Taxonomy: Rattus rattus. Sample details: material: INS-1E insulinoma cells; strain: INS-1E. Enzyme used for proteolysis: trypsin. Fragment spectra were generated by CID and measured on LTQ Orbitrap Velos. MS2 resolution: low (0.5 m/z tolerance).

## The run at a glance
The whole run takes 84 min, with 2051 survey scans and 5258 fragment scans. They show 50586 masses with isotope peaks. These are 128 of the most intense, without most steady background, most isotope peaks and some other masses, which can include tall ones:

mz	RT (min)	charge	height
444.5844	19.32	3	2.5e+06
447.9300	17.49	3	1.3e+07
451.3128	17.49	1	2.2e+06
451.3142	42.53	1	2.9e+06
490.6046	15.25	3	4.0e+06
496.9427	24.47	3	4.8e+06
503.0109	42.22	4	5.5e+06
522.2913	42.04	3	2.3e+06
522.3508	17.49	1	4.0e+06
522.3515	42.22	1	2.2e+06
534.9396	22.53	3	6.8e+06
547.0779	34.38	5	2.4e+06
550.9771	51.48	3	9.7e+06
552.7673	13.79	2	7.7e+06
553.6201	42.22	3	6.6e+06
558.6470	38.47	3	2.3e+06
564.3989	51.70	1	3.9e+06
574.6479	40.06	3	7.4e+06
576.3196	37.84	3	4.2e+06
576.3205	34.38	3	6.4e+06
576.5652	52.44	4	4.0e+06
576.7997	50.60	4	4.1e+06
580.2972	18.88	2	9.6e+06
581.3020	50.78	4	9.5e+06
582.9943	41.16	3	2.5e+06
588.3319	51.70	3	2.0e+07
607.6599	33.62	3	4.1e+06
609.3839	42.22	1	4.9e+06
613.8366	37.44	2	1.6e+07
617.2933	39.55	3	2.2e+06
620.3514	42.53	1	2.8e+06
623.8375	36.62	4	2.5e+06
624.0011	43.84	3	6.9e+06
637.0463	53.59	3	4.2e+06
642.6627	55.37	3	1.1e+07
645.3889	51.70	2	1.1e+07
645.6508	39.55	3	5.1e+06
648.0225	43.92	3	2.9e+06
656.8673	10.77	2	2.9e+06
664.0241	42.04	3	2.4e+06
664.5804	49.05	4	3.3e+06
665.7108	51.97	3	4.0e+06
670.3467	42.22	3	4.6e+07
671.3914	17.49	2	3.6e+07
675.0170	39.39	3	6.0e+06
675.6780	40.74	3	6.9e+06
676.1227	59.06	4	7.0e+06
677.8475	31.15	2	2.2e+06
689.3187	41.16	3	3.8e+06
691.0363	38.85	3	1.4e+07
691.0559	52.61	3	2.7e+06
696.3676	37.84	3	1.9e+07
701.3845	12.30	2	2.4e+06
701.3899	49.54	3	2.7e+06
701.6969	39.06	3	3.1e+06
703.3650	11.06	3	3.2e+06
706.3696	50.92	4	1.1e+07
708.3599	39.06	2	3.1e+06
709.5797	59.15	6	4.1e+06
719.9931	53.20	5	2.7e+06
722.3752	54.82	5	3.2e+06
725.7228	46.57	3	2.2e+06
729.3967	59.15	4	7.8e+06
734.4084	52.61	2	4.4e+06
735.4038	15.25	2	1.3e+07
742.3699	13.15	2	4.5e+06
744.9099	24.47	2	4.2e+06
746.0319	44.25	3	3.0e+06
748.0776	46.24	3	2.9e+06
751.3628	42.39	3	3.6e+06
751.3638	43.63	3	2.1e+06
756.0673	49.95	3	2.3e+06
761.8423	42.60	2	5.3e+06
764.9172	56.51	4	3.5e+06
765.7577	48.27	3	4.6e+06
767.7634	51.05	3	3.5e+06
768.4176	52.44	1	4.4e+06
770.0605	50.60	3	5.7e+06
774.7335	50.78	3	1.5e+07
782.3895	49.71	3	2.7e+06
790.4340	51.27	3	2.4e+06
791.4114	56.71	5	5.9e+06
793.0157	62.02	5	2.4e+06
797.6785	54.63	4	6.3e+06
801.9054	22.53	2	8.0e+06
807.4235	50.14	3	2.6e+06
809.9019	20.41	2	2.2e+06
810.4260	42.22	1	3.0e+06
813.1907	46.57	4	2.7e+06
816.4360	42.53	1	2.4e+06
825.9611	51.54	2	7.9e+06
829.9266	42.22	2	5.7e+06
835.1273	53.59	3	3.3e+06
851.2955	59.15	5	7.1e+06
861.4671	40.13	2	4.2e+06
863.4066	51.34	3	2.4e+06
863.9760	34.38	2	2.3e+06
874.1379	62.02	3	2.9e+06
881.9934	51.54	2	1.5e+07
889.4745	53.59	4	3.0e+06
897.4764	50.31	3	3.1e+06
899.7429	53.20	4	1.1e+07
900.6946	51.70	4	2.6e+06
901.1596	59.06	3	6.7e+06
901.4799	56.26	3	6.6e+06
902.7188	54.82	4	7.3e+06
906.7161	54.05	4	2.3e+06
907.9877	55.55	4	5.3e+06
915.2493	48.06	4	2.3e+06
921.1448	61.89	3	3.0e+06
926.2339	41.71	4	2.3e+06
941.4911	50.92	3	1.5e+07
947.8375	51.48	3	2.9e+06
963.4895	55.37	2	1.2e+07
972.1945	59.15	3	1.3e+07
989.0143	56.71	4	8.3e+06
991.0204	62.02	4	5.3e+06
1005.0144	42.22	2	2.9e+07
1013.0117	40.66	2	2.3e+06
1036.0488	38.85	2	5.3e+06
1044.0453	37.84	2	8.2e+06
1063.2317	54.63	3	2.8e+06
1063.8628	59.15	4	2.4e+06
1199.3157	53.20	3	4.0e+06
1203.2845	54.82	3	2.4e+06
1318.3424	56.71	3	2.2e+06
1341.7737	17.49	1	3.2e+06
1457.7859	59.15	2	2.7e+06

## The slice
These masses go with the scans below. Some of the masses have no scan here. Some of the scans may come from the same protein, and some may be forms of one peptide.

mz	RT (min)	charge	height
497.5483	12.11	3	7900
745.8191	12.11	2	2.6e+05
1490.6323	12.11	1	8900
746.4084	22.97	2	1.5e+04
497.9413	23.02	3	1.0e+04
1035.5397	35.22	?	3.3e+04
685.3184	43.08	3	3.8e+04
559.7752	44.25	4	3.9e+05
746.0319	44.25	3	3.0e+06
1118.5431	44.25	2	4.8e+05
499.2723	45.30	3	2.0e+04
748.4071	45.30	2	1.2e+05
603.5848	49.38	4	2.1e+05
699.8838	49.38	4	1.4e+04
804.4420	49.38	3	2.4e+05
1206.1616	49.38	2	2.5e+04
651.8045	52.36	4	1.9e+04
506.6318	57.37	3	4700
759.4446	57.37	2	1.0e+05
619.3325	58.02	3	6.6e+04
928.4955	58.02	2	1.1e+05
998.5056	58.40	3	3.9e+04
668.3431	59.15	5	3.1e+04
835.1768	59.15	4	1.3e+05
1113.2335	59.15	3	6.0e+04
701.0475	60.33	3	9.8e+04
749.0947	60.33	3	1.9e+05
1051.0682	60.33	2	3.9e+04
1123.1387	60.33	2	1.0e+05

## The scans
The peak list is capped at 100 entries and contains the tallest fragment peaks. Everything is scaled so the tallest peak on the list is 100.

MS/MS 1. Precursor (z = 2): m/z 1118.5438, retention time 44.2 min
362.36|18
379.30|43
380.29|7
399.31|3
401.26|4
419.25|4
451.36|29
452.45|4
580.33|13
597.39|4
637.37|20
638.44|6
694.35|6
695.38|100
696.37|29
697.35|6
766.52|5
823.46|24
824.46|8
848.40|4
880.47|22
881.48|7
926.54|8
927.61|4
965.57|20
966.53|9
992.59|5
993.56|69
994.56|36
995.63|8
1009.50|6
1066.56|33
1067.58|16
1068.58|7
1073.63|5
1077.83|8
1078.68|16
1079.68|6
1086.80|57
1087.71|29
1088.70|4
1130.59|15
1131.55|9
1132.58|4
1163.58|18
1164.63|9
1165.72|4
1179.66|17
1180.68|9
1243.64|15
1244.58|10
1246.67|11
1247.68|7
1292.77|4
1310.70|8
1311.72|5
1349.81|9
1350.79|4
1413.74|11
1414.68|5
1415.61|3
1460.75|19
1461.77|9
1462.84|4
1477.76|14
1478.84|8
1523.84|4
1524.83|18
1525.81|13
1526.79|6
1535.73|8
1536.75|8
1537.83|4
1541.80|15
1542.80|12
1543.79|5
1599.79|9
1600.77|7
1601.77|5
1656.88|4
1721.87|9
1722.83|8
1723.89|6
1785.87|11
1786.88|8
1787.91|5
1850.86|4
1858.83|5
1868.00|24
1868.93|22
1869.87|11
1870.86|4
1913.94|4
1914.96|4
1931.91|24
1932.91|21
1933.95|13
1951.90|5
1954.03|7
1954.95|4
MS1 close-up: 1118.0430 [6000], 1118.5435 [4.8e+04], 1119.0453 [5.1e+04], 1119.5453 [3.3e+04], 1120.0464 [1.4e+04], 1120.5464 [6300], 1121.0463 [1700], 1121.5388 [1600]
Match: (itraq8)-GW(diox)DQGLLGM(ox)C(cam)EGEK(itraq8), probability 0.85
Protein: peptidylprolyl isomerase (Fkbp2, D3ZZR9, Rattus norvegicus)
Fragment ions:
- 451.36: y1
- 637.37: y3
- 766.52: y4
- 926.54: y5
- 1073.63: y6
- 1130.59: y7
- 1243.64: y8
- 1413.74: y10
- 1541.80: y11
- 362.36: b1
- 695.38: b3
- 823.46: b4
- 880.47: b5
- 993.56: b6
- 1163.58: b8
- 1310.70: b9
- 1599.79: b11
- 1785.87: b13
- 1523.84: y11-H2O
- 1524.83: y11-NH3
- 1292.77: b9-H2O
- 965.57: a6
- 1078.68: a7
- 580.33: b2 or y2
- 452.45: y1 13C
- 638.44: y3 13C
- 696.37: b3 13C
- 824.46: b4 13C
- 881.48: b5 13C
- 927.61: y5 13C
- 994.56: b6 13C
- 1131.55: y7 13C
- 1164.63: b8 13C
- 1244.58: y8 13C
- 1311.72: b9 13C
- 1414.68: y10 13C
- 1525.81: y11-NH3 13C
- 1542.80: y11 13C
- 1600.77: b11 13C
- 1786.88: b13 13C

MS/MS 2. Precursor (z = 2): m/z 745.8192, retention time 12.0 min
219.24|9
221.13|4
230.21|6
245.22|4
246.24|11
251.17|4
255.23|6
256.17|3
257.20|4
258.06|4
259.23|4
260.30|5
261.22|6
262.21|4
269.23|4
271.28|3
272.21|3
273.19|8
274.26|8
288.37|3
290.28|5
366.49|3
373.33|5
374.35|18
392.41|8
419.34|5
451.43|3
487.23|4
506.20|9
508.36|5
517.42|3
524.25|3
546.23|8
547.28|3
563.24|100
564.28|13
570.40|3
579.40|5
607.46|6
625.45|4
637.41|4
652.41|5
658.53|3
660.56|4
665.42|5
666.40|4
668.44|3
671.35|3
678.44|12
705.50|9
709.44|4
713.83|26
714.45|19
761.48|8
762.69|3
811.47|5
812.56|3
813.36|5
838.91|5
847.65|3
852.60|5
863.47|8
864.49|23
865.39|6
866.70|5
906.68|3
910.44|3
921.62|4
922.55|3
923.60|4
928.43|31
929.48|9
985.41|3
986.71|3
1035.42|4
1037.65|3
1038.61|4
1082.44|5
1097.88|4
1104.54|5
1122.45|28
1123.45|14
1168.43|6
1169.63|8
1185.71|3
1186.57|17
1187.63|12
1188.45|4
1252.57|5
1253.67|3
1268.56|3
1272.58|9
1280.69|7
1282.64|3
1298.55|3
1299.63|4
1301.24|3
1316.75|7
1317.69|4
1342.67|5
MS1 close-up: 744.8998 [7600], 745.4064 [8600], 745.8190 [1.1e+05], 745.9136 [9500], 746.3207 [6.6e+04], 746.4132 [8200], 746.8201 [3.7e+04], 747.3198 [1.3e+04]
Match: (itraq8)-SNC(cam)M(ox)DC(cam)LDR, probability 0.99
Protein: Phosphatidylinositol-3-phosphatase SAC1 (Sacm1l, Q9ES21, Rattus norvegicus)
Fragment ions:
- 290.28: y2
- 563.24: y4
- 678.44: y5
- 985.41: y7
- 392.41: b1
- 506.20: b2
- 813.36: b4
- 928.43: b5
- 272.21: y2-H2O
- 546.23: y4-NH3
- 1082.44: y8-NH3
- 910.44: b5-H2O
- 1298.55: b8-H2O
- 1299.63: b8-NH3
- 273.19: y2-NH3 or y4-H2O²⁺
- 547.28: y4-NH3 13C
- 564.28: y4 13C
- 929.48: b5 13C

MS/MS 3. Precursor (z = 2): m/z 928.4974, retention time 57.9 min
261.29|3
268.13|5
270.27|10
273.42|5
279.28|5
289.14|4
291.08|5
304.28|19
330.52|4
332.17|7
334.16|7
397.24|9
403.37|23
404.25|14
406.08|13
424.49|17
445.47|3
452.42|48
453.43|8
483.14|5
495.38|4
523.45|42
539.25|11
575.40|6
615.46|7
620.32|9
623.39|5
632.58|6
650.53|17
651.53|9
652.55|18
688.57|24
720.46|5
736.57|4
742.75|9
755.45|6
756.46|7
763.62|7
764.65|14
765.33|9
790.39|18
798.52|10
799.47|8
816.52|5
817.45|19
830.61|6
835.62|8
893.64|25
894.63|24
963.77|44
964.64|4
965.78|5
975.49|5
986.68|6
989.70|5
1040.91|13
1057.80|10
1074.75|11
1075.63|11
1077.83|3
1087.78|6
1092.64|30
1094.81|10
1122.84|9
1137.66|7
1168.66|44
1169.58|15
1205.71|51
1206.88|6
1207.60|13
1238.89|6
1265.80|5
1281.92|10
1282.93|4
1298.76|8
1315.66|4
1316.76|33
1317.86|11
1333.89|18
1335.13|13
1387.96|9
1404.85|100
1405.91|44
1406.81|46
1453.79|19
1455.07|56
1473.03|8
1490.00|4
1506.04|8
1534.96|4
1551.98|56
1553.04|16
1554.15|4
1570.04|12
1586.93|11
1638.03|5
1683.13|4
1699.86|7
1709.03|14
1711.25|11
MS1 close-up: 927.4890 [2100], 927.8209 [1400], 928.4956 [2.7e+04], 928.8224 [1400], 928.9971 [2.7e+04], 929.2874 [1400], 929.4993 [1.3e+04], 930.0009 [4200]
Match: (itraq8)-FAQLEFQLGDVER, probability 0.99
Protein: Protein RRP5 homolog (Pdcd11, D3ZNI3, Rattus norvegicus)
Fragment ions:
- 304.28: y2
- 403.37: y3
- 575.40: y5
- 688.57: y6
- 816.52: y7
- 963.77: y8
- 1092.64: y9
- 1205.71: y10
- 1333.89: y11
- 1404.85: y12
- 452.42: b1
- 523.45: b2
- 651.53: b3
- 764.65: b4
- 893.64: b5
- 1168.66: b7
- 1281.92: b8
- 1453.79: b10
- 798.52: y7-H2O
- 1075.63: y9-NH3
- 1316.76: y11-NH3
- 1534.96: b11-H2O
- 424.49: a1
- 495.38: a2
- 736.57: a4
- 453.43: b1 13C
- 964.64: y8 13C
- 1169.58: b7 13C
- 1206.88: y10 13C
- 1282.93: b8 13C
- 1317.86: y11-NH3 13C
- 1405.91: y12 13C

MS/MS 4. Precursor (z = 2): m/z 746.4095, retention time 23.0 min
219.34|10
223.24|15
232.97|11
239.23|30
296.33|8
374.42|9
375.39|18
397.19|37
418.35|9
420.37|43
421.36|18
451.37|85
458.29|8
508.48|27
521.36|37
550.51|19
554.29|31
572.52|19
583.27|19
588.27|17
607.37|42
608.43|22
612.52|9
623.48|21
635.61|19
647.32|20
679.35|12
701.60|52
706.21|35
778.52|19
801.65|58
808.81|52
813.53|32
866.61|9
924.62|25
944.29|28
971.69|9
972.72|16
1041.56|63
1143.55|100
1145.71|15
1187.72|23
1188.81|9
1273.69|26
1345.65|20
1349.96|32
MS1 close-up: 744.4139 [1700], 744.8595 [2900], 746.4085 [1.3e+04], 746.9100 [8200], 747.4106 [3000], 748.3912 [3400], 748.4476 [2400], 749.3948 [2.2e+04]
Match: (itraq8)-DTYEEVK(itraq8), probability 0.99
Protein: Ethanolamine-phosphate cytidylyltransferase (Pcyt2, O88637, Rattus norvegicus)
Fragment ions:
- 451.37: y1
- 550.51: y2
- 971.69: y5
- 420.37: b1
- 521.36: b2
- 813.53: b4
- 1041.56: b6
- 924.62: b5-H2O

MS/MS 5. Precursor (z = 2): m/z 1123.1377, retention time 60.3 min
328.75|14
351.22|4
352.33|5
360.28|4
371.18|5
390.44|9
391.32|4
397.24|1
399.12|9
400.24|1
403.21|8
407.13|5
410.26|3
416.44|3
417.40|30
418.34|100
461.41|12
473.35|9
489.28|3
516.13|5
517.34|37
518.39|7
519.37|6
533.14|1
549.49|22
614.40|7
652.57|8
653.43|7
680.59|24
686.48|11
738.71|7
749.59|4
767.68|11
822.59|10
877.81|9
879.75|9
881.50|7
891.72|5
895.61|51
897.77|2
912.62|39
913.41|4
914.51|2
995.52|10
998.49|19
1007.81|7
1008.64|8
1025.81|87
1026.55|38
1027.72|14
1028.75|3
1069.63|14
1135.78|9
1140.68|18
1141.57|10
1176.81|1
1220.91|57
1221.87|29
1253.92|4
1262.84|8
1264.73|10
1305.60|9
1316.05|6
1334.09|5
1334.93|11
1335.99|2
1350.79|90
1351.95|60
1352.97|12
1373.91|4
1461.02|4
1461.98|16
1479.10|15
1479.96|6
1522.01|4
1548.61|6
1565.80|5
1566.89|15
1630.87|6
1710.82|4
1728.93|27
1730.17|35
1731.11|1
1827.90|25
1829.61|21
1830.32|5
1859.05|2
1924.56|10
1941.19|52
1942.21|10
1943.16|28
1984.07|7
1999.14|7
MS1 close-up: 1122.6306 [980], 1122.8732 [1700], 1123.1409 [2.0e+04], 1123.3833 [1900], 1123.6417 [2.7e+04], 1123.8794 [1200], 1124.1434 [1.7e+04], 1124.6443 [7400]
Match: (itraq8)-LVYSQPLDLPEAVEVIR, probability 0.99
Protein: Dmx-like 2 (Dmxl2, F1M3W5, Rattus norvegicus)
Fragment ions:
- 686.48: y6
- 912.62: y8
- 1025.81: y9
- 1140.68: y10
- 1253.92: y11
- 1350.79: y12
- 1479.10: y13
- 1565.80: y14
- 1728.93: y15
- 1827.90: y16
- 418.34: b1
- 517.34: b2
- 680.59: b3
- 767.68: b4
- 895.61: b5
- 1220.91: b8
- 1630.87: b12
- 1730.17: b13
- 1859.05: b14
- 1007.81: y9-H2O
- 1008.64: y9-NH3
- 1461.02: y13-H2O
- 1461.98: y13-NH3
- 749.59: b4-H2O
- 1941.19: b15-NH3
- 390.44: a1
- 489.28: a2
- 652.57: a3
- 518.39: b2 13C
- 1141.57: y10 13C
- 1221.87: b8 13C
- 1351.95: y12 13C
- 1479.96: y13 13C
- 1731.11: b13 13C
- 1942.21: b15-NH3 13C

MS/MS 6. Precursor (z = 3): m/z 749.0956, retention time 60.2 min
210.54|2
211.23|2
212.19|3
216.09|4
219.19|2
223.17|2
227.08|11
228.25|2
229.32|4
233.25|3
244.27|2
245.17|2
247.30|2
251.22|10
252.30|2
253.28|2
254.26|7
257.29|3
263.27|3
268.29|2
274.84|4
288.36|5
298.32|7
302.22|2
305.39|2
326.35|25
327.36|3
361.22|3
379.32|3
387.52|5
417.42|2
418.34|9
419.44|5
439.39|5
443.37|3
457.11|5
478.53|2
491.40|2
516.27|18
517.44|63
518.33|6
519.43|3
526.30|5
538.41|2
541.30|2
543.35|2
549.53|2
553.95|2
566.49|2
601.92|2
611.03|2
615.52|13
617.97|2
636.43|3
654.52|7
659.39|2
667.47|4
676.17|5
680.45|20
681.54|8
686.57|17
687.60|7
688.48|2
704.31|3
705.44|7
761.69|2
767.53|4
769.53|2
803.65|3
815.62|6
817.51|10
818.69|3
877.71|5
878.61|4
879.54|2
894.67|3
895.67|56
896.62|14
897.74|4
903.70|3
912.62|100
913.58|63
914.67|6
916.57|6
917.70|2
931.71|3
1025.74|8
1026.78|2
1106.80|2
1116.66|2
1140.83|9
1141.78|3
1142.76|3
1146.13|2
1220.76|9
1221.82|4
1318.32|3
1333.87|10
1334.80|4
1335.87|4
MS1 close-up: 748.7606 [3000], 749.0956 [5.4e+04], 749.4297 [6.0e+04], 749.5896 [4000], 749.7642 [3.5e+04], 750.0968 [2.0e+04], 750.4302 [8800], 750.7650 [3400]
The same neutral mass as scan 5, in a different charge state and at about the same time. Shared peaks include that scan's b3, b4, b5, b8, y6, y8, y9 and y10.
Match: (itraq8)-LVYSQPLDLPEAVEVIR, probability 0.99
Protein: Dmx-like 2 (Dmxl2, F1M3W5, Rattus norvegicus)
Fragment ions:
- 288.36: y2
- 516.27: y4
- 615.52: y5
- 686.57: y6
- 815.62: y7
- 912.62: y8
- 1025.74: y9
- 1140.83: y10
- 676.17: y12²⁺
- 418.34: b1
- 517.44: b2
- 680.45: b3
- 767.53: b4
- 895.67: b5
- 1220.76: b8
- 1333.87: b9
- 518.33: b2 13C
- 681.54: b3 13C
- 687.60: y6 13C
- 896.62: b5 13C
- 913.58: y8 13C
- 1026.78: y9 13C
- 1141.78: y10 13C
- 1221.82: b8 13C
- 1334.80: b9 13C

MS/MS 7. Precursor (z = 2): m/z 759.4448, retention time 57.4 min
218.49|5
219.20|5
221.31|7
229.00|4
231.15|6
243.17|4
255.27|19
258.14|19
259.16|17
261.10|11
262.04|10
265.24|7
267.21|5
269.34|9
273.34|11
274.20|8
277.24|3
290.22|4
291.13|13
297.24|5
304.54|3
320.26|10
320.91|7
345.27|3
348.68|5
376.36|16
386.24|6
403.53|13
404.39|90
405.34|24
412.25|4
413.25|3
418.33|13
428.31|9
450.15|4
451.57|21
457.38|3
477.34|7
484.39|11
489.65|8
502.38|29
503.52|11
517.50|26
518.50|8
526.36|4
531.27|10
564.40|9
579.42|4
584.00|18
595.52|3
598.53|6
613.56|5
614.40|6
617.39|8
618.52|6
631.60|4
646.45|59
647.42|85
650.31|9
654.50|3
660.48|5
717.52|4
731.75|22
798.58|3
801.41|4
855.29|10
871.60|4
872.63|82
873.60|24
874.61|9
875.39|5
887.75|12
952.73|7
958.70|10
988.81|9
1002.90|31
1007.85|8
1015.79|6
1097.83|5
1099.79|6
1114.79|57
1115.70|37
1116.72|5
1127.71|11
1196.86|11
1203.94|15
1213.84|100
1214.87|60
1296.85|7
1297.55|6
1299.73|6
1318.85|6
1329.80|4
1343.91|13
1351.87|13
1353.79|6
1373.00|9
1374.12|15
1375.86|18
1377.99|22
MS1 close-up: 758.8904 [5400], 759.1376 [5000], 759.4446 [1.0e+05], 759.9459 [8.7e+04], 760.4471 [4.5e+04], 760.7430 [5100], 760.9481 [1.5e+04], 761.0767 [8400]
Match: (itraq8)-VLELQEVIDR, probability 0.99
Protein: PTPRF interacting protein alpha 1 (Ppfia1, A0A0G2K3L9, Rattus norvegicus)
Fragment ions:
- 290.22: y2
- 403.53: y3
- 502.38: y4
- 631.60: y5
- 872.63: y7
- 1114.79: y9
- 404.39: b1
- 517.50: b2
- 646.45: b3
- 887.75: b5
- 1343.91: b9
- 386.24: y3-NH3
- 484.39: y4-H2O
- 613.56: y5-H2O
- 614.40: y5-NH3
- 376.36: a1
- 489.65: a2
- 731.75: a4
- 405.34: b1 13C
- 503.52: y4 13C
- 518.50: b2 13C
- 873.60: y7 13C

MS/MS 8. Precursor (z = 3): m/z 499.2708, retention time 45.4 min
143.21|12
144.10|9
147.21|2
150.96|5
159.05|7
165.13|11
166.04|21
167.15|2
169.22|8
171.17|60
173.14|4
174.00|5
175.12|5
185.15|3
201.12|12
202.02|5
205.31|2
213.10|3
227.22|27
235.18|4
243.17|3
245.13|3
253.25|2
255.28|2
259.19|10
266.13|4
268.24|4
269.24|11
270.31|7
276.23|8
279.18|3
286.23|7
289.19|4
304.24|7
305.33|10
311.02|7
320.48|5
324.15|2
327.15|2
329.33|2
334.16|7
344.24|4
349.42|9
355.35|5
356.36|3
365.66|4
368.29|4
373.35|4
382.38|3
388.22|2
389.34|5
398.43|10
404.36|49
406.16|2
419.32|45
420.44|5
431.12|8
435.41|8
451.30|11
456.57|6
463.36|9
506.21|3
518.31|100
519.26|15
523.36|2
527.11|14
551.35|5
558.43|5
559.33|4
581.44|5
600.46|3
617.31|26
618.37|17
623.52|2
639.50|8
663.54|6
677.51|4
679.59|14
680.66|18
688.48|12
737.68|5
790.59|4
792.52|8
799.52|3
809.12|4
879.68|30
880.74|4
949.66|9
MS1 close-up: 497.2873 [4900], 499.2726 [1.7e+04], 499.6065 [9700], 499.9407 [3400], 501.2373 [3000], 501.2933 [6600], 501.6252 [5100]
Match: (itraq8)-VFQEAVVDER, probability 0.99
Protein: Nonsense-mediated mRNA decay factor (Smg7, D4ACJ3, Rattus norvegicus)
Fragment ions:
- 304.24: y2
- 419.32: y3
- 518.31: y4
- 617.31: y5
- 688.48: y6
- 404.36: b1
- 679.59: b3
- 879.68: b5
- 286.23: y2-H2O
- 790.59: b4-H2O
- 420.44: y3 13C
- 519.26: y4 13C
- 880.74: b5 13C

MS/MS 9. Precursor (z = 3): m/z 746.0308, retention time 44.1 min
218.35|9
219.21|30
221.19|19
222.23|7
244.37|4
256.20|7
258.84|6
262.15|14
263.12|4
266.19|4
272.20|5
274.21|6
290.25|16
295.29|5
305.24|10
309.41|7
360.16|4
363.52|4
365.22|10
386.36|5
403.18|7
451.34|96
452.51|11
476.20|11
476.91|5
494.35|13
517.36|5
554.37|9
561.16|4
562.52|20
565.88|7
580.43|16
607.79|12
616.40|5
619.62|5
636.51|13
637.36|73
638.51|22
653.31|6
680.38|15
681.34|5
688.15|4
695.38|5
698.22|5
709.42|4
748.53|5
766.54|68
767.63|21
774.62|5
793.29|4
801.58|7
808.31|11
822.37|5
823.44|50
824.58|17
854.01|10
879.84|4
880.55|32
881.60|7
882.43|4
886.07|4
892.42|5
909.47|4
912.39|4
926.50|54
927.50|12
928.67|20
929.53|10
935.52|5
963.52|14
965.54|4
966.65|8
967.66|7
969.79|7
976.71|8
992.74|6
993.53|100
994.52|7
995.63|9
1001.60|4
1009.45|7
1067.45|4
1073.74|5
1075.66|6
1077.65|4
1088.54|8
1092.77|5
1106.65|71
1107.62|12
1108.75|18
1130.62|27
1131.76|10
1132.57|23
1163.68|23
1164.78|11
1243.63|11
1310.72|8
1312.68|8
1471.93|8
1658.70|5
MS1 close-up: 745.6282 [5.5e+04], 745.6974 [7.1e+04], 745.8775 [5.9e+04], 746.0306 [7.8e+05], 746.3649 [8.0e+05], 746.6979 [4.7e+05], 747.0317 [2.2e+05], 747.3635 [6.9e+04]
The same neutral mass as scan 1, in a different charge state and at about the same time. Recurring here: scan 1's b8, b9, y1, y3, y4, y5, y7 and y8.
Match: (itraq8)-GW(diox)DQGLLGM(ox)C(cam)EGEK(itraq8), probability 0.85
Protein: peptidylprolyl isomerase (Fkbp2, D3ZZR9, Rattus norvegicus)
Fragment ions:
- 451.34: y1
- 580.43: y2
- 637.36: y3
- 766.54: y4
- 926.50: y5
- 1130.62: y7
- 565.88: y7²⁺
- 1243.63: y8
- 695.38: b3
- 823.44: b4
- 880.55: b5
- 993.53: b6
- 1106.65: b7
- 1163.68: b8
- 1310.72: b9
- 748.53: y4-H2O
- 909.47: y5-NH3
- 965.54: a6
- 452.51: y1 13C
- 638.51: y3 13C
- 767.63: y4 13C
- 824.58: b4 13C
- 881.60: b5 13C
- 927.50: y5 13C
- 994.52: b6 13C
- 1107.62: b7 13C
- 1131.76: y7 13C
- 1164.78: b8 13C

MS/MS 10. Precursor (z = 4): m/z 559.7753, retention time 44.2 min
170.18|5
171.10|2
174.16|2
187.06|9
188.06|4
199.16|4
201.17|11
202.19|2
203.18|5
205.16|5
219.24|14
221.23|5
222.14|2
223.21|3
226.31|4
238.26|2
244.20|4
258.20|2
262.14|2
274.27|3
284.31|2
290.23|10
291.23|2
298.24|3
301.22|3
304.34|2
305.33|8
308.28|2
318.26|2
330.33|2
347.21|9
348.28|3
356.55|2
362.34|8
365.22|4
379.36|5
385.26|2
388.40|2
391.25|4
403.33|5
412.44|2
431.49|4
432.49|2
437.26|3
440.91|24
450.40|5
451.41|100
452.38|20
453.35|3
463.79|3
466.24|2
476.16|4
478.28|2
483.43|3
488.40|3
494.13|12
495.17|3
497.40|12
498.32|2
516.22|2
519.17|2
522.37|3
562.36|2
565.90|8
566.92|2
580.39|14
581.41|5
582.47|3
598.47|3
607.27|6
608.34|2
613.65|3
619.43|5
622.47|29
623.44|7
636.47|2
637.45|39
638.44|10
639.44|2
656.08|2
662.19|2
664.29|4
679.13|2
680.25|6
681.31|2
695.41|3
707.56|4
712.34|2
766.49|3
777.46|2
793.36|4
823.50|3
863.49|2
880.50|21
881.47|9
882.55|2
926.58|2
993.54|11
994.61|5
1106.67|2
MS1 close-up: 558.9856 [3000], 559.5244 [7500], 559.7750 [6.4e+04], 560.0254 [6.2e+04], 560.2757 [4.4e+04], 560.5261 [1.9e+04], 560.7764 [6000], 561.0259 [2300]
The same neutral mass as scan 1, in a different charge state and at about the same time. Recurring here: scan 1's b3, b4, b5, b6, y1, y3, y4 and y5.
Match: (itraq8)-GW(diox)DQGLLGM(ox)C(cam)EGEK(itraq8), probability 0.85
Protein: peptidylprolyl isomerase (Fkbp2, D3ZZR9, Rattus norvegicus)
Fragment ions:
- 451.41: y1
- 637.45: y3
- 766.49: y4
- 926.58: y5
- 565.90: y7²⁺
- 622.47: y8²⁺
- 707.56: y10²⁺
- 362.34: b1
- 695.41: b3
- 823.50: b4
- 880.50: b5
- 440.91: b5²⁺
- 993.54: b6
- 497.40: b6²⁺
- 1106.67: b7
- 619.43: y3-H2O
- 580.39: y2 or b2
- 452.38: y1 13C
- 638.44: y3 13C
- 881.47: b5 13C
- 994.61: b6 13C

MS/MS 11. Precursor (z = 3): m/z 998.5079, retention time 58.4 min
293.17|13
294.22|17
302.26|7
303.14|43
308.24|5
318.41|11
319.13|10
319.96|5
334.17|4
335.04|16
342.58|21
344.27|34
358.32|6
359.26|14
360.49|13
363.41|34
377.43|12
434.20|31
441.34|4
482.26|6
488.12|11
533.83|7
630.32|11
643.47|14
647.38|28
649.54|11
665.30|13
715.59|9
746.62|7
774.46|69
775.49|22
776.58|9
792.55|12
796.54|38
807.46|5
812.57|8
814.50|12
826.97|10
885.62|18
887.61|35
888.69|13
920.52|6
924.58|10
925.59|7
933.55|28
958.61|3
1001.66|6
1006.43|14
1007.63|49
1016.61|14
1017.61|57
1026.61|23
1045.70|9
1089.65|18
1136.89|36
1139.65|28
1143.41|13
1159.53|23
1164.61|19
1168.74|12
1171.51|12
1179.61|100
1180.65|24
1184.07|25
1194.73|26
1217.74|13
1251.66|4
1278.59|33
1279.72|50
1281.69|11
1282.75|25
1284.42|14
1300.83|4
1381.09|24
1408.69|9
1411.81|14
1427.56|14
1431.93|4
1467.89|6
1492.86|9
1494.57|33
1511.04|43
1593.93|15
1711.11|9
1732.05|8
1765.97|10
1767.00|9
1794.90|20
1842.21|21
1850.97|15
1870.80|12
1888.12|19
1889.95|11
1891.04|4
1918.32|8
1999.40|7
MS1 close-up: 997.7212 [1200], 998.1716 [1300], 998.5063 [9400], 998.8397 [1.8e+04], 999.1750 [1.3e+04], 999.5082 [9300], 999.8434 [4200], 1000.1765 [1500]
Match: unassigned

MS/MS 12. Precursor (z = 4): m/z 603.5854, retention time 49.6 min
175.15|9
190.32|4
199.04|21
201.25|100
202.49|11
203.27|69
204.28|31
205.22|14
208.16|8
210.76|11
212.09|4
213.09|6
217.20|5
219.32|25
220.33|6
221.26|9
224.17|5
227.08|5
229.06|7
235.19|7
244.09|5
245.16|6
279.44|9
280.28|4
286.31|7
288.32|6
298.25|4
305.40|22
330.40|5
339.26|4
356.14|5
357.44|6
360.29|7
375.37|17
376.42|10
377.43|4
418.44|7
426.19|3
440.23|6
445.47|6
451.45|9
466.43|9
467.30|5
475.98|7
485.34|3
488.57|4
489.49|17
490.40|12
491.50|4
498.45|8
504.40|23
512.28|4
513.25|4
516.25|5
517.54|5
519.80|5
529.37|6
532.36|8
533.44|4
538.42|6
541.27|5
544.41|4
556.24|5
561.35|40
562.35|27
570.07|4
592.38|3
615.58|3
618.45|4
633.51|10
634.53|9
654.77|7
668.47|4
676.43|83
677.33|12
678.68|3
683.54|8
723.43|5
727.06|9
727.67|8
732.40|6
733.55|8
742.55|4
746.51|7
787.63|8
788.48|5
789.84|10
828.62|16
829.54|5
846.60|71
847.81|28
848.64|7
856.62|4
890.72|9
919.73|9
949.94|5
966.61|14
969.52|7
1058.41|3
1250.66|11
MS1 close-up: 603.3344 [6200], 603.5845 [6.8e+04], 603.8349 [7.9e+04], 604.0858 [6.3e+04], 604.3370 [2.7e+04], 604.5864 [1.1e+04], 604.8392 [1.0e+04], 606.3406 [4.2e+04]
Match: (itraq8)-ALEDSEK(itraq8)ALGLDGESIR, probability 0.99
Protein: Zinc finger CCCH-type containing 7B (Zc3h7b, A0ABK0L6W0, Rattus norvegicus)
Fragment ions:
- 175.15: y1
- 288.32: y2
- 375.37: y3
- 504.40: y4
- 561.35: y5
- 676.43: y6
- 846.60: y8
- 489.49: b2
- 618.45: b3
- 733.55: b4
- 727.06: b8²⁺
- 544.41: y5-NH3
- 677.33: y6 13C

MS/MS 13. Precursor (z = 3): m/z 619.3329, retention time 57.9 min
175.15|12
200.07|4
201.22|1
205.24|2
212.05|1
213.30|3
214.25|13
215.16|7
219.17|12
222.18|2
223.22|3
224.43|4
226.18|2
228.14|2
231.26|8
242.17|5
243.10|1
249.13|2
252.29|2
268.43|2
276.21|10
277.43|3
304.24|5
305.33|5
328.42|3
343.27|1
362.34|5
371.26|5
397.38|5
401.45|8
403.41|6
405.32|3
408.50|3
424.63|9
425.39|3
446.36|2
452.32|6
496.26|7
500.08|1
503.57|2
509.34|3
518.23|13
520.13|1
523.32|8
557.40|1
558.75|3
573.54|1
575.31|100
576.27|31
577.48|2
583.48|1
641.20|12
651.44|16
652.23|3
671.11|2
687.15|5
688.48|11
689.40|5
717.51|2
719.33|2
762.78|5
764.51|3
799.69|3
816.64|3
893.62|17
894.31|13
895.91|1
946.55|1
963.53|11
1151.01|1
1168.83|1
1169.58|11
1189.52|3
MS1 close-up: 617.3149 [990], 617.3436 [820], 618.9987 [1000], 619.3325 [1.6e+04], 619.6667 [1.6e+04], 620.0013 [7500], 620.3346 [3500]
Same neutral mass as scan 3, in a different charge state and at about the same time. Recurring here: scan 3's b3, b4, b5, y2, y3, y5, y6 and y8.
Match: (itraq8)-FAQLEFQLGDVER, probability 0.99
Protein: Protein RRP5 homolog (Pdcd11, D3ZNI3, Rattus norvegicus)
Fragment ions:
- 175.15: y1
- 304.24: y2
- 403.41: y3
- 518.23: y4
- 575.31: y5
- 688.48: y6
- 963.53: y8
- 452.32: b1
- 523.32: b2
- 651.44: b3
- 764.51: b4
- 893.62: b5
- 641.20: b8²⁺
- 576.27: y5 13C
- 689.40: y6 13C

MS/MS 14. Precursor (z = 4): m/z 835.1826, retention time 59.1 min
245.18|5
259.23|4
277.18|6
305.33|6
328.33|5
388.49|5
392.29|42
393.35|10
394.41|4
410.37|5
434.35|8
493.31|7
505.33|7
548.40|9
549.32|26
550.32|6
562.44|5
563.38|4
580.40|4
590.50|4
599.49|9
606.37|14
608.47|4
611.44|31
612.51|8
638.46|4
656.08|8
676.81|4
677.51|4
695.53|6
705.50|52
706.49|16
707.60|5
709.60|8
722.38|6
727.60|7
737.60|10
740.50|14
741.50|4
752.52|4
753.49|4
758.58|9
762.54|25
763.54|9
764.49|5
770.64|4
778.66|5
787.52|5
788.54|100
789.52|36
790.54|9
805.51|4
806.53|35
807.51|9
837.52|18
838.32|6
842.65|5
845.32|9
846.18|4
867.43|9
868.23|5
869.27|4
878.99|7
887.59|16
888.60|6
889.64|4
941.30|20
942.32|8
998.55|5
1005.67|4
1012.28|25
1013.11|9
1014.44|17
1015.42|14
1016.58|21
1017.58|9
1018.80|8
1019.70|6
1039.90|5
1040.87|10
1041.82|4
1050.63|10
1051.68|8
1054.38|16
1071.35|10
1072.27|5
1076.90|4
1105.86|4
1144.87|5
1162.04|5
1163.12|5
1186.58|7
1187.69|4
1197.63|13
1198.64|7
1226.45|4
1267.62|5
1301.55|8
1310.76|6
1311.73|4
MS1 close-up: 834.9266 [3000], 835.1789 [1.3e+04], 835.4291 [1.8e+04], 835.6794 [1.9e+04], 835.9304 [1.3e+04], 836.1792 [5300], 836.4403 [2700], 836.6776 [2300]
Match: (itraq8)-EDGVTPFM(ox)IFFK(itraq8)DGLEM(ox)EK(itraq8)C(cam), probability 0.90
Protein: Translationally-controlled tumor protein (Tpt1, P63029, Rattus norvegicus)
Fragment ions:
- 611.44: y2
- 740.50: y3
- 887.59: y4
- 1016.58: y5
- 1186.58: y7
- 941.30: y10²⁺
- 1014.44: y11²⁺
- 1071.35: y12²⁺
- 1144.87: y13²⁺
- 434.35: b1
- 549.32: b2
- 606.37: b3
- 705.50: b4
- 806.53: b5
- 1050.63: b7
- 1197.63: b8
- 599.49: b8²⁺
- 1310.76: b9
- 1054.38: b19³⁺
- 998.55: y5-H2O
- 788.54: b5-H2O
- 550.32: b2 13C
- 612.51: y2 13C
- 706.49: b4 13C
- 741.50: y3 13C
- 789.52: b5-H2O 13C
- 807.51: b5 13C
- 888.60: y4 13C
- 1017.58: y5 13C
- 1051.68: b7 13C
- 1187.69: y7 13C
- 1198.64: b8 13C
- 1311.73: b9 13C

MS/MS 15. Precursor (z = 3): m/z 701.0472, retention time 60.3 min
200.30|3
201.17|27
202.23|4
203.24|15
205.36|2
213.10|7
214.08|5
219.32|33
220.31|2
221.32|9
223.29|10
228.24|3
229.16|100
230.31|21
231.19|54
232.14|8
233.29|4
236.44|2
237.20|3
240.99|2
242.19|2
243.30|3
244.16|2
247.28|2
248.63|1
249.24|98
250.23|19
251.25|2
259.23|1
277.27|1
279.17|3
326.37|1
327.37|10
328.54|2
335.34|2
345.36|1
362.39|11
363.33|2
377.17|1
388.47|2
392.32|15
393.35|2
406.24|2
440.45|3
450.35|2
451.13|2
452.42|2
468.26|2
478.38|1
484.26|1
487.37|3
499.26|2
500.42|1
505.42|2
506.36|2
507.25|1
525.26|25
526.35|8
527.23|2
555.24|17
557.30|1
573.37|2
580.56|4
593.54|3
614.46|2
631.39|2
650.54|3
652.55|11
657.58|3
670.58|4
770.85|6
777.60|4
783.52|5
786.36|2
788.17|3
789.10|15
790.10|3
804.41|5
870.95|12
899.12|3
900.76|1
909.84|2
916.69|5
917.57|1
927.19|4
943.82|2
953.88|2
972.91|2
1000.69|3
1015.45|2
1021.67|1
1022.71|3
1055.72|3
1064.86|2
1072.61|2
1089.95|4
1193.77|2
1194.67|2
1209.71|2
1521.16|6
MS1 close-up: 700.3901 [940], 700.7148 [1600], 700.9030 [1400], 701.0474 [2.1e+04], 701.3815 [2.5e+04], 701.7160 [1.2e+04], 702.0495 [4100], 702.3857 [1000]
Match: (itraq8)-TVFTK(itraq8)LDYYLDD, probability 0.98
Protein: Torsin-1A (Tor1a, Q68G38, Rattus norvegicus)
Fragment ions:
- 249.24: y2
- 362.39: y3
- 525.26: y4
- 916.69: y7
- 505.42: b2
- 652.55: b3
- 593.54: b5²⁺
- 789.10: b8²⁺
- 870.95: b9²⁺
- 927.19: b10²⁺
- 231.19: y2-H2O
- 487.37: b2-H2O
- 363.33: y3 13C
- 526.35: y4 13C
- 917.57: y7 13C

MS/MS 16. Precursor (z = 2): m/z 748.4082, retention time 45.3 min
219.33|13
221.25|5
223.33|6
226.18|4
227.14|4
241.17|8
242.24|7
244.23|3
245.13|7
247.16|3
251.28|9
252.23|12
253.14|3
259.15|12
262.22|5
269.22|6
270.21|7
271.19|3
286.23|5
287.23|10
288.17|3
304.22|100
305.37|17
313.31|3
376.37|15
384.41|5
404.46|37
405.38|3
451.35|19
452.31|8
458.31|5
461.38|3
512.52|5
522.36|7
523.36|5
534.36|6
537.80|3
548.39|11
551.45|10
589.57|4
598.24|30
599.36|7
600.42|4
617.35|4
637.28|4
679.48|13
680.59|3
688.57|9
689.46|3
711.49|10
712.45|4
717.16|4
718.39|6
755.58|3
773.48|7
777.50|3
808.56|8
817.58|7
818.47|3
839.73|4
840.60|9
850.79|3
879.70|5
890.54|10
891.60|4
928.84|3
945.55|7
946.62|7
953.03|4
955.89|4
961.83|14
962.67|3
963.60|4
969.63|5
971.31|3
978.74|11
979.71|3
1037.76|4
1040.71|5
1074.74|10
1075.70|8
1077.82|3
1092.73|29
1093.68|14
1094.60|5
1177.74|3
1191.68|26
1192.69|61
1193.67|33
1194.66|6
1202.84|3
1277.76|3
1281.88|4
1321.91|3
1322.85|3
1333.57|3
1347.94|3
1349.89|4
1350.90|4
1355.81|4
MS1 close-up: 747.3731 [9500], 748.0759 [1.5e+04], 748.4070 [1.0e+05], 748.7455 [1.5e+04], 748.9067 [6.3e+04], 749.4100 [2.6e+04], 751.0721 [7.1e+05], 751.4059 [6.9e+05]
The same neutral mass as scan 8, in a different charge state and at about the same time. Shared peaks include scan 8's b1, b3, b5, y2, y5 and y6.
Match: (itraq8)-VFQEAVVDER, probability 0.99
Protein: Nonsense-mediated mRNA decay factor (Smg7, D4ACJ3, Rattus norvegicus)
Fragment ions:
- 304.22: y2
- 617.35: y5
- 688.57: y6
- 817.58: y7
- 945.55: y8
- 1092.73: y9
- 404.46: b1
- 551.45: b2
- 679.48: b3
- 808.56: b4
- 879.70: b5
- 978.74: b6
- 1077.82: b7
- 1192.69: b8
- 1321.91: b9
- 286.23: y2-H2O
- 287.23: y2-NH3
- 1074.74: y9-H2O
- 376.37: a1
- 405.38: b1 13C
- 680.59: b3 13C
- 689.46: y6 13C
- 818.47: y7 13C
- 979.71: b6 13C
- 1075.70: y9-H2O 13C
- 1093.68: y9 13C
- 1193.67: b8 13C
- 1322.85: b9 13C

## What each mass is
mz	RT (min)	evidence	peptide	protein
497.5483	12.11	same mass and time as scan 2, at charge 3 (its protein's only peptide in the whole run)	(itraq8)-SNC(cam)M(ox)DC(cam)LDR	Sacm1l (rests on one peptide)
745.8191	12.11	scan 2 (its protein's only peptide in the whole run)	(itraq8)-SNC(cam)M(ox)DC(cam)LDR	Sacm1l (rests on one peptide)
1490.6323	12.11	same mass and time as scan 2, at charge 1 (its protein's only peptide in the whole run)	(itraq8)-SNC(cam)M(ox)DC(cam)LDR	Sacm1l (rests on one peptide)
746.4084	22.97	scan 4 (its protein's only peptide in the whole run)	(itraq8)-DTYEEVK(itraq8)	Pcyt2 (rests on one peptide)
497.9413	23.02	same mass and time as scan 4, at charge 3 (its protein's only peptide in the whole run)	(itraq8)-DTYEEVK(itraq8)	Pcyt2 (rests on one peptide)
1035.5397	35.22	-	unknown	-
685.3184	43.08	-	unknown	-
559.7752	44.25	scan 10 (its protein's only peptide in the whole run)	(itraq8)-GW(diox)DQGLLGM(ox)C(cam)EGEK(itraq8)	Fkbp2 (rests on one peptide)
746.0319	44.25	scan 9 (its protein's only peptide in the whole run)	(itraq8)-GW(diox)DQGLLGM(ox)C(cam)EGEK(itraq8)	Fkbp2 (rests on one peptide)
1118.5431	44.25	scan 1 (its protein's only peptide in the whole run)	(itraq8)-GW(diox)DQGLLGM(ox)C(cam)EGEK(itraq8)	Fkbp2 (rests on one peptide)
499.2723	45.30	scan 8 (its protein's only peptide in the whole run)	(itraq8)-VFQEAVVDER	Smg7 (rests on one peptide)
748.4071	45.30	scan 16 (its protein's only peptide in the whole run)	(itraq8)-VFQEAVVDER	Smg7 (rests on one peptide)
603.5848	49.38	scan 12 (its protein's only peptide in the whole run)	(itraq8)-ALEDSEK(itraq8)ALGLDGESIR	Zc3h7b (rests on one peptide)
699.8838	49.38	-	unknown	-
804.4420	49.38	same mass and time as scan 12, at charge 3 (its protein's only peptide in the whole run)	(itraq8)-ALEDSEK(itraq8)ALGLDGESIR	Zc3h7b (rests on one peptide)
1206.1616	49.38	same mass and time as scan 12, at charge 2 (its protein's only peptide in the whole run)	(itraq8)-ALEDSEK(itraq8)ALGLDGESIR	Zc3h7b (rests on one peptide)
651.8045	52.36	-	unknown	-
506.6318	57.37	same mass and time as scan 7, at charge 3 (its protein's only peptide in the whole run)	(itraq8)-VLELQEVIDR	Ppfia1 (rests on one peptide)
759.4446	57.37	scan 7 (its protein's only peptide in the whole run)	(itraq8)-VLELQEVIDR	Ppfia1 (rests on one peptide)
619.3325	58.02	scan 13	(itraq8)-FAQLEFQLGDVER	Pdcd11
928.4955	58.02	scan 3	(itraq8)-FAQLEFQLGDVER	Pdcd11
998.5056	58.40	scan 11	unknown	-
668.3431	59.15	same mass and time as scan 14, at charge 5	(itraq8)-EDGVTPFM(ox)IFFK(itraq8)DGLEM(ox)EK(itraq8)C(cam)	Tpt1
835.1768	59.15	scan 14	(itraq8)-EDGVTPFM(ox)IFFK(itraq8)DGLEM(ox)EK(itraq8)C(cam)	Tpt1
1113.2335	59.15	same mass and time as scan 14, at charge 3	(itraq8)-EDGVTPFM(ox)IFFK(itraq8)DGLEM(ox)EK(itraq8)C(cam)	Tpt1
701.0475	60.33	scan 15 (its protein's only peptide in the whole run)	(itraq8)-TVFTK(itraq8)LDYYLDD	Tor1a (rests on one peptide)
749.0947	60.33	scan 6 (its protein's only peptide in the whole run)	(itraq8)-LVYSQPLDLPEAVEVIR	Dmxl2 (rests on one peptide)
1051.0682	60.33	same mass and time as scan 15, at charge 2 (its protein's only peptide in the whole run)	(itraq8)-TVFTK(itraq8)LDYYLDD	Tor1a (rests on one peptide)
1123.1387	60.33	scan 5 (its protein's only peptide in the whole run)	(itraq8)-LVYSQPLDLPEAVEVIR	Dmxl2 (rests on one peptide)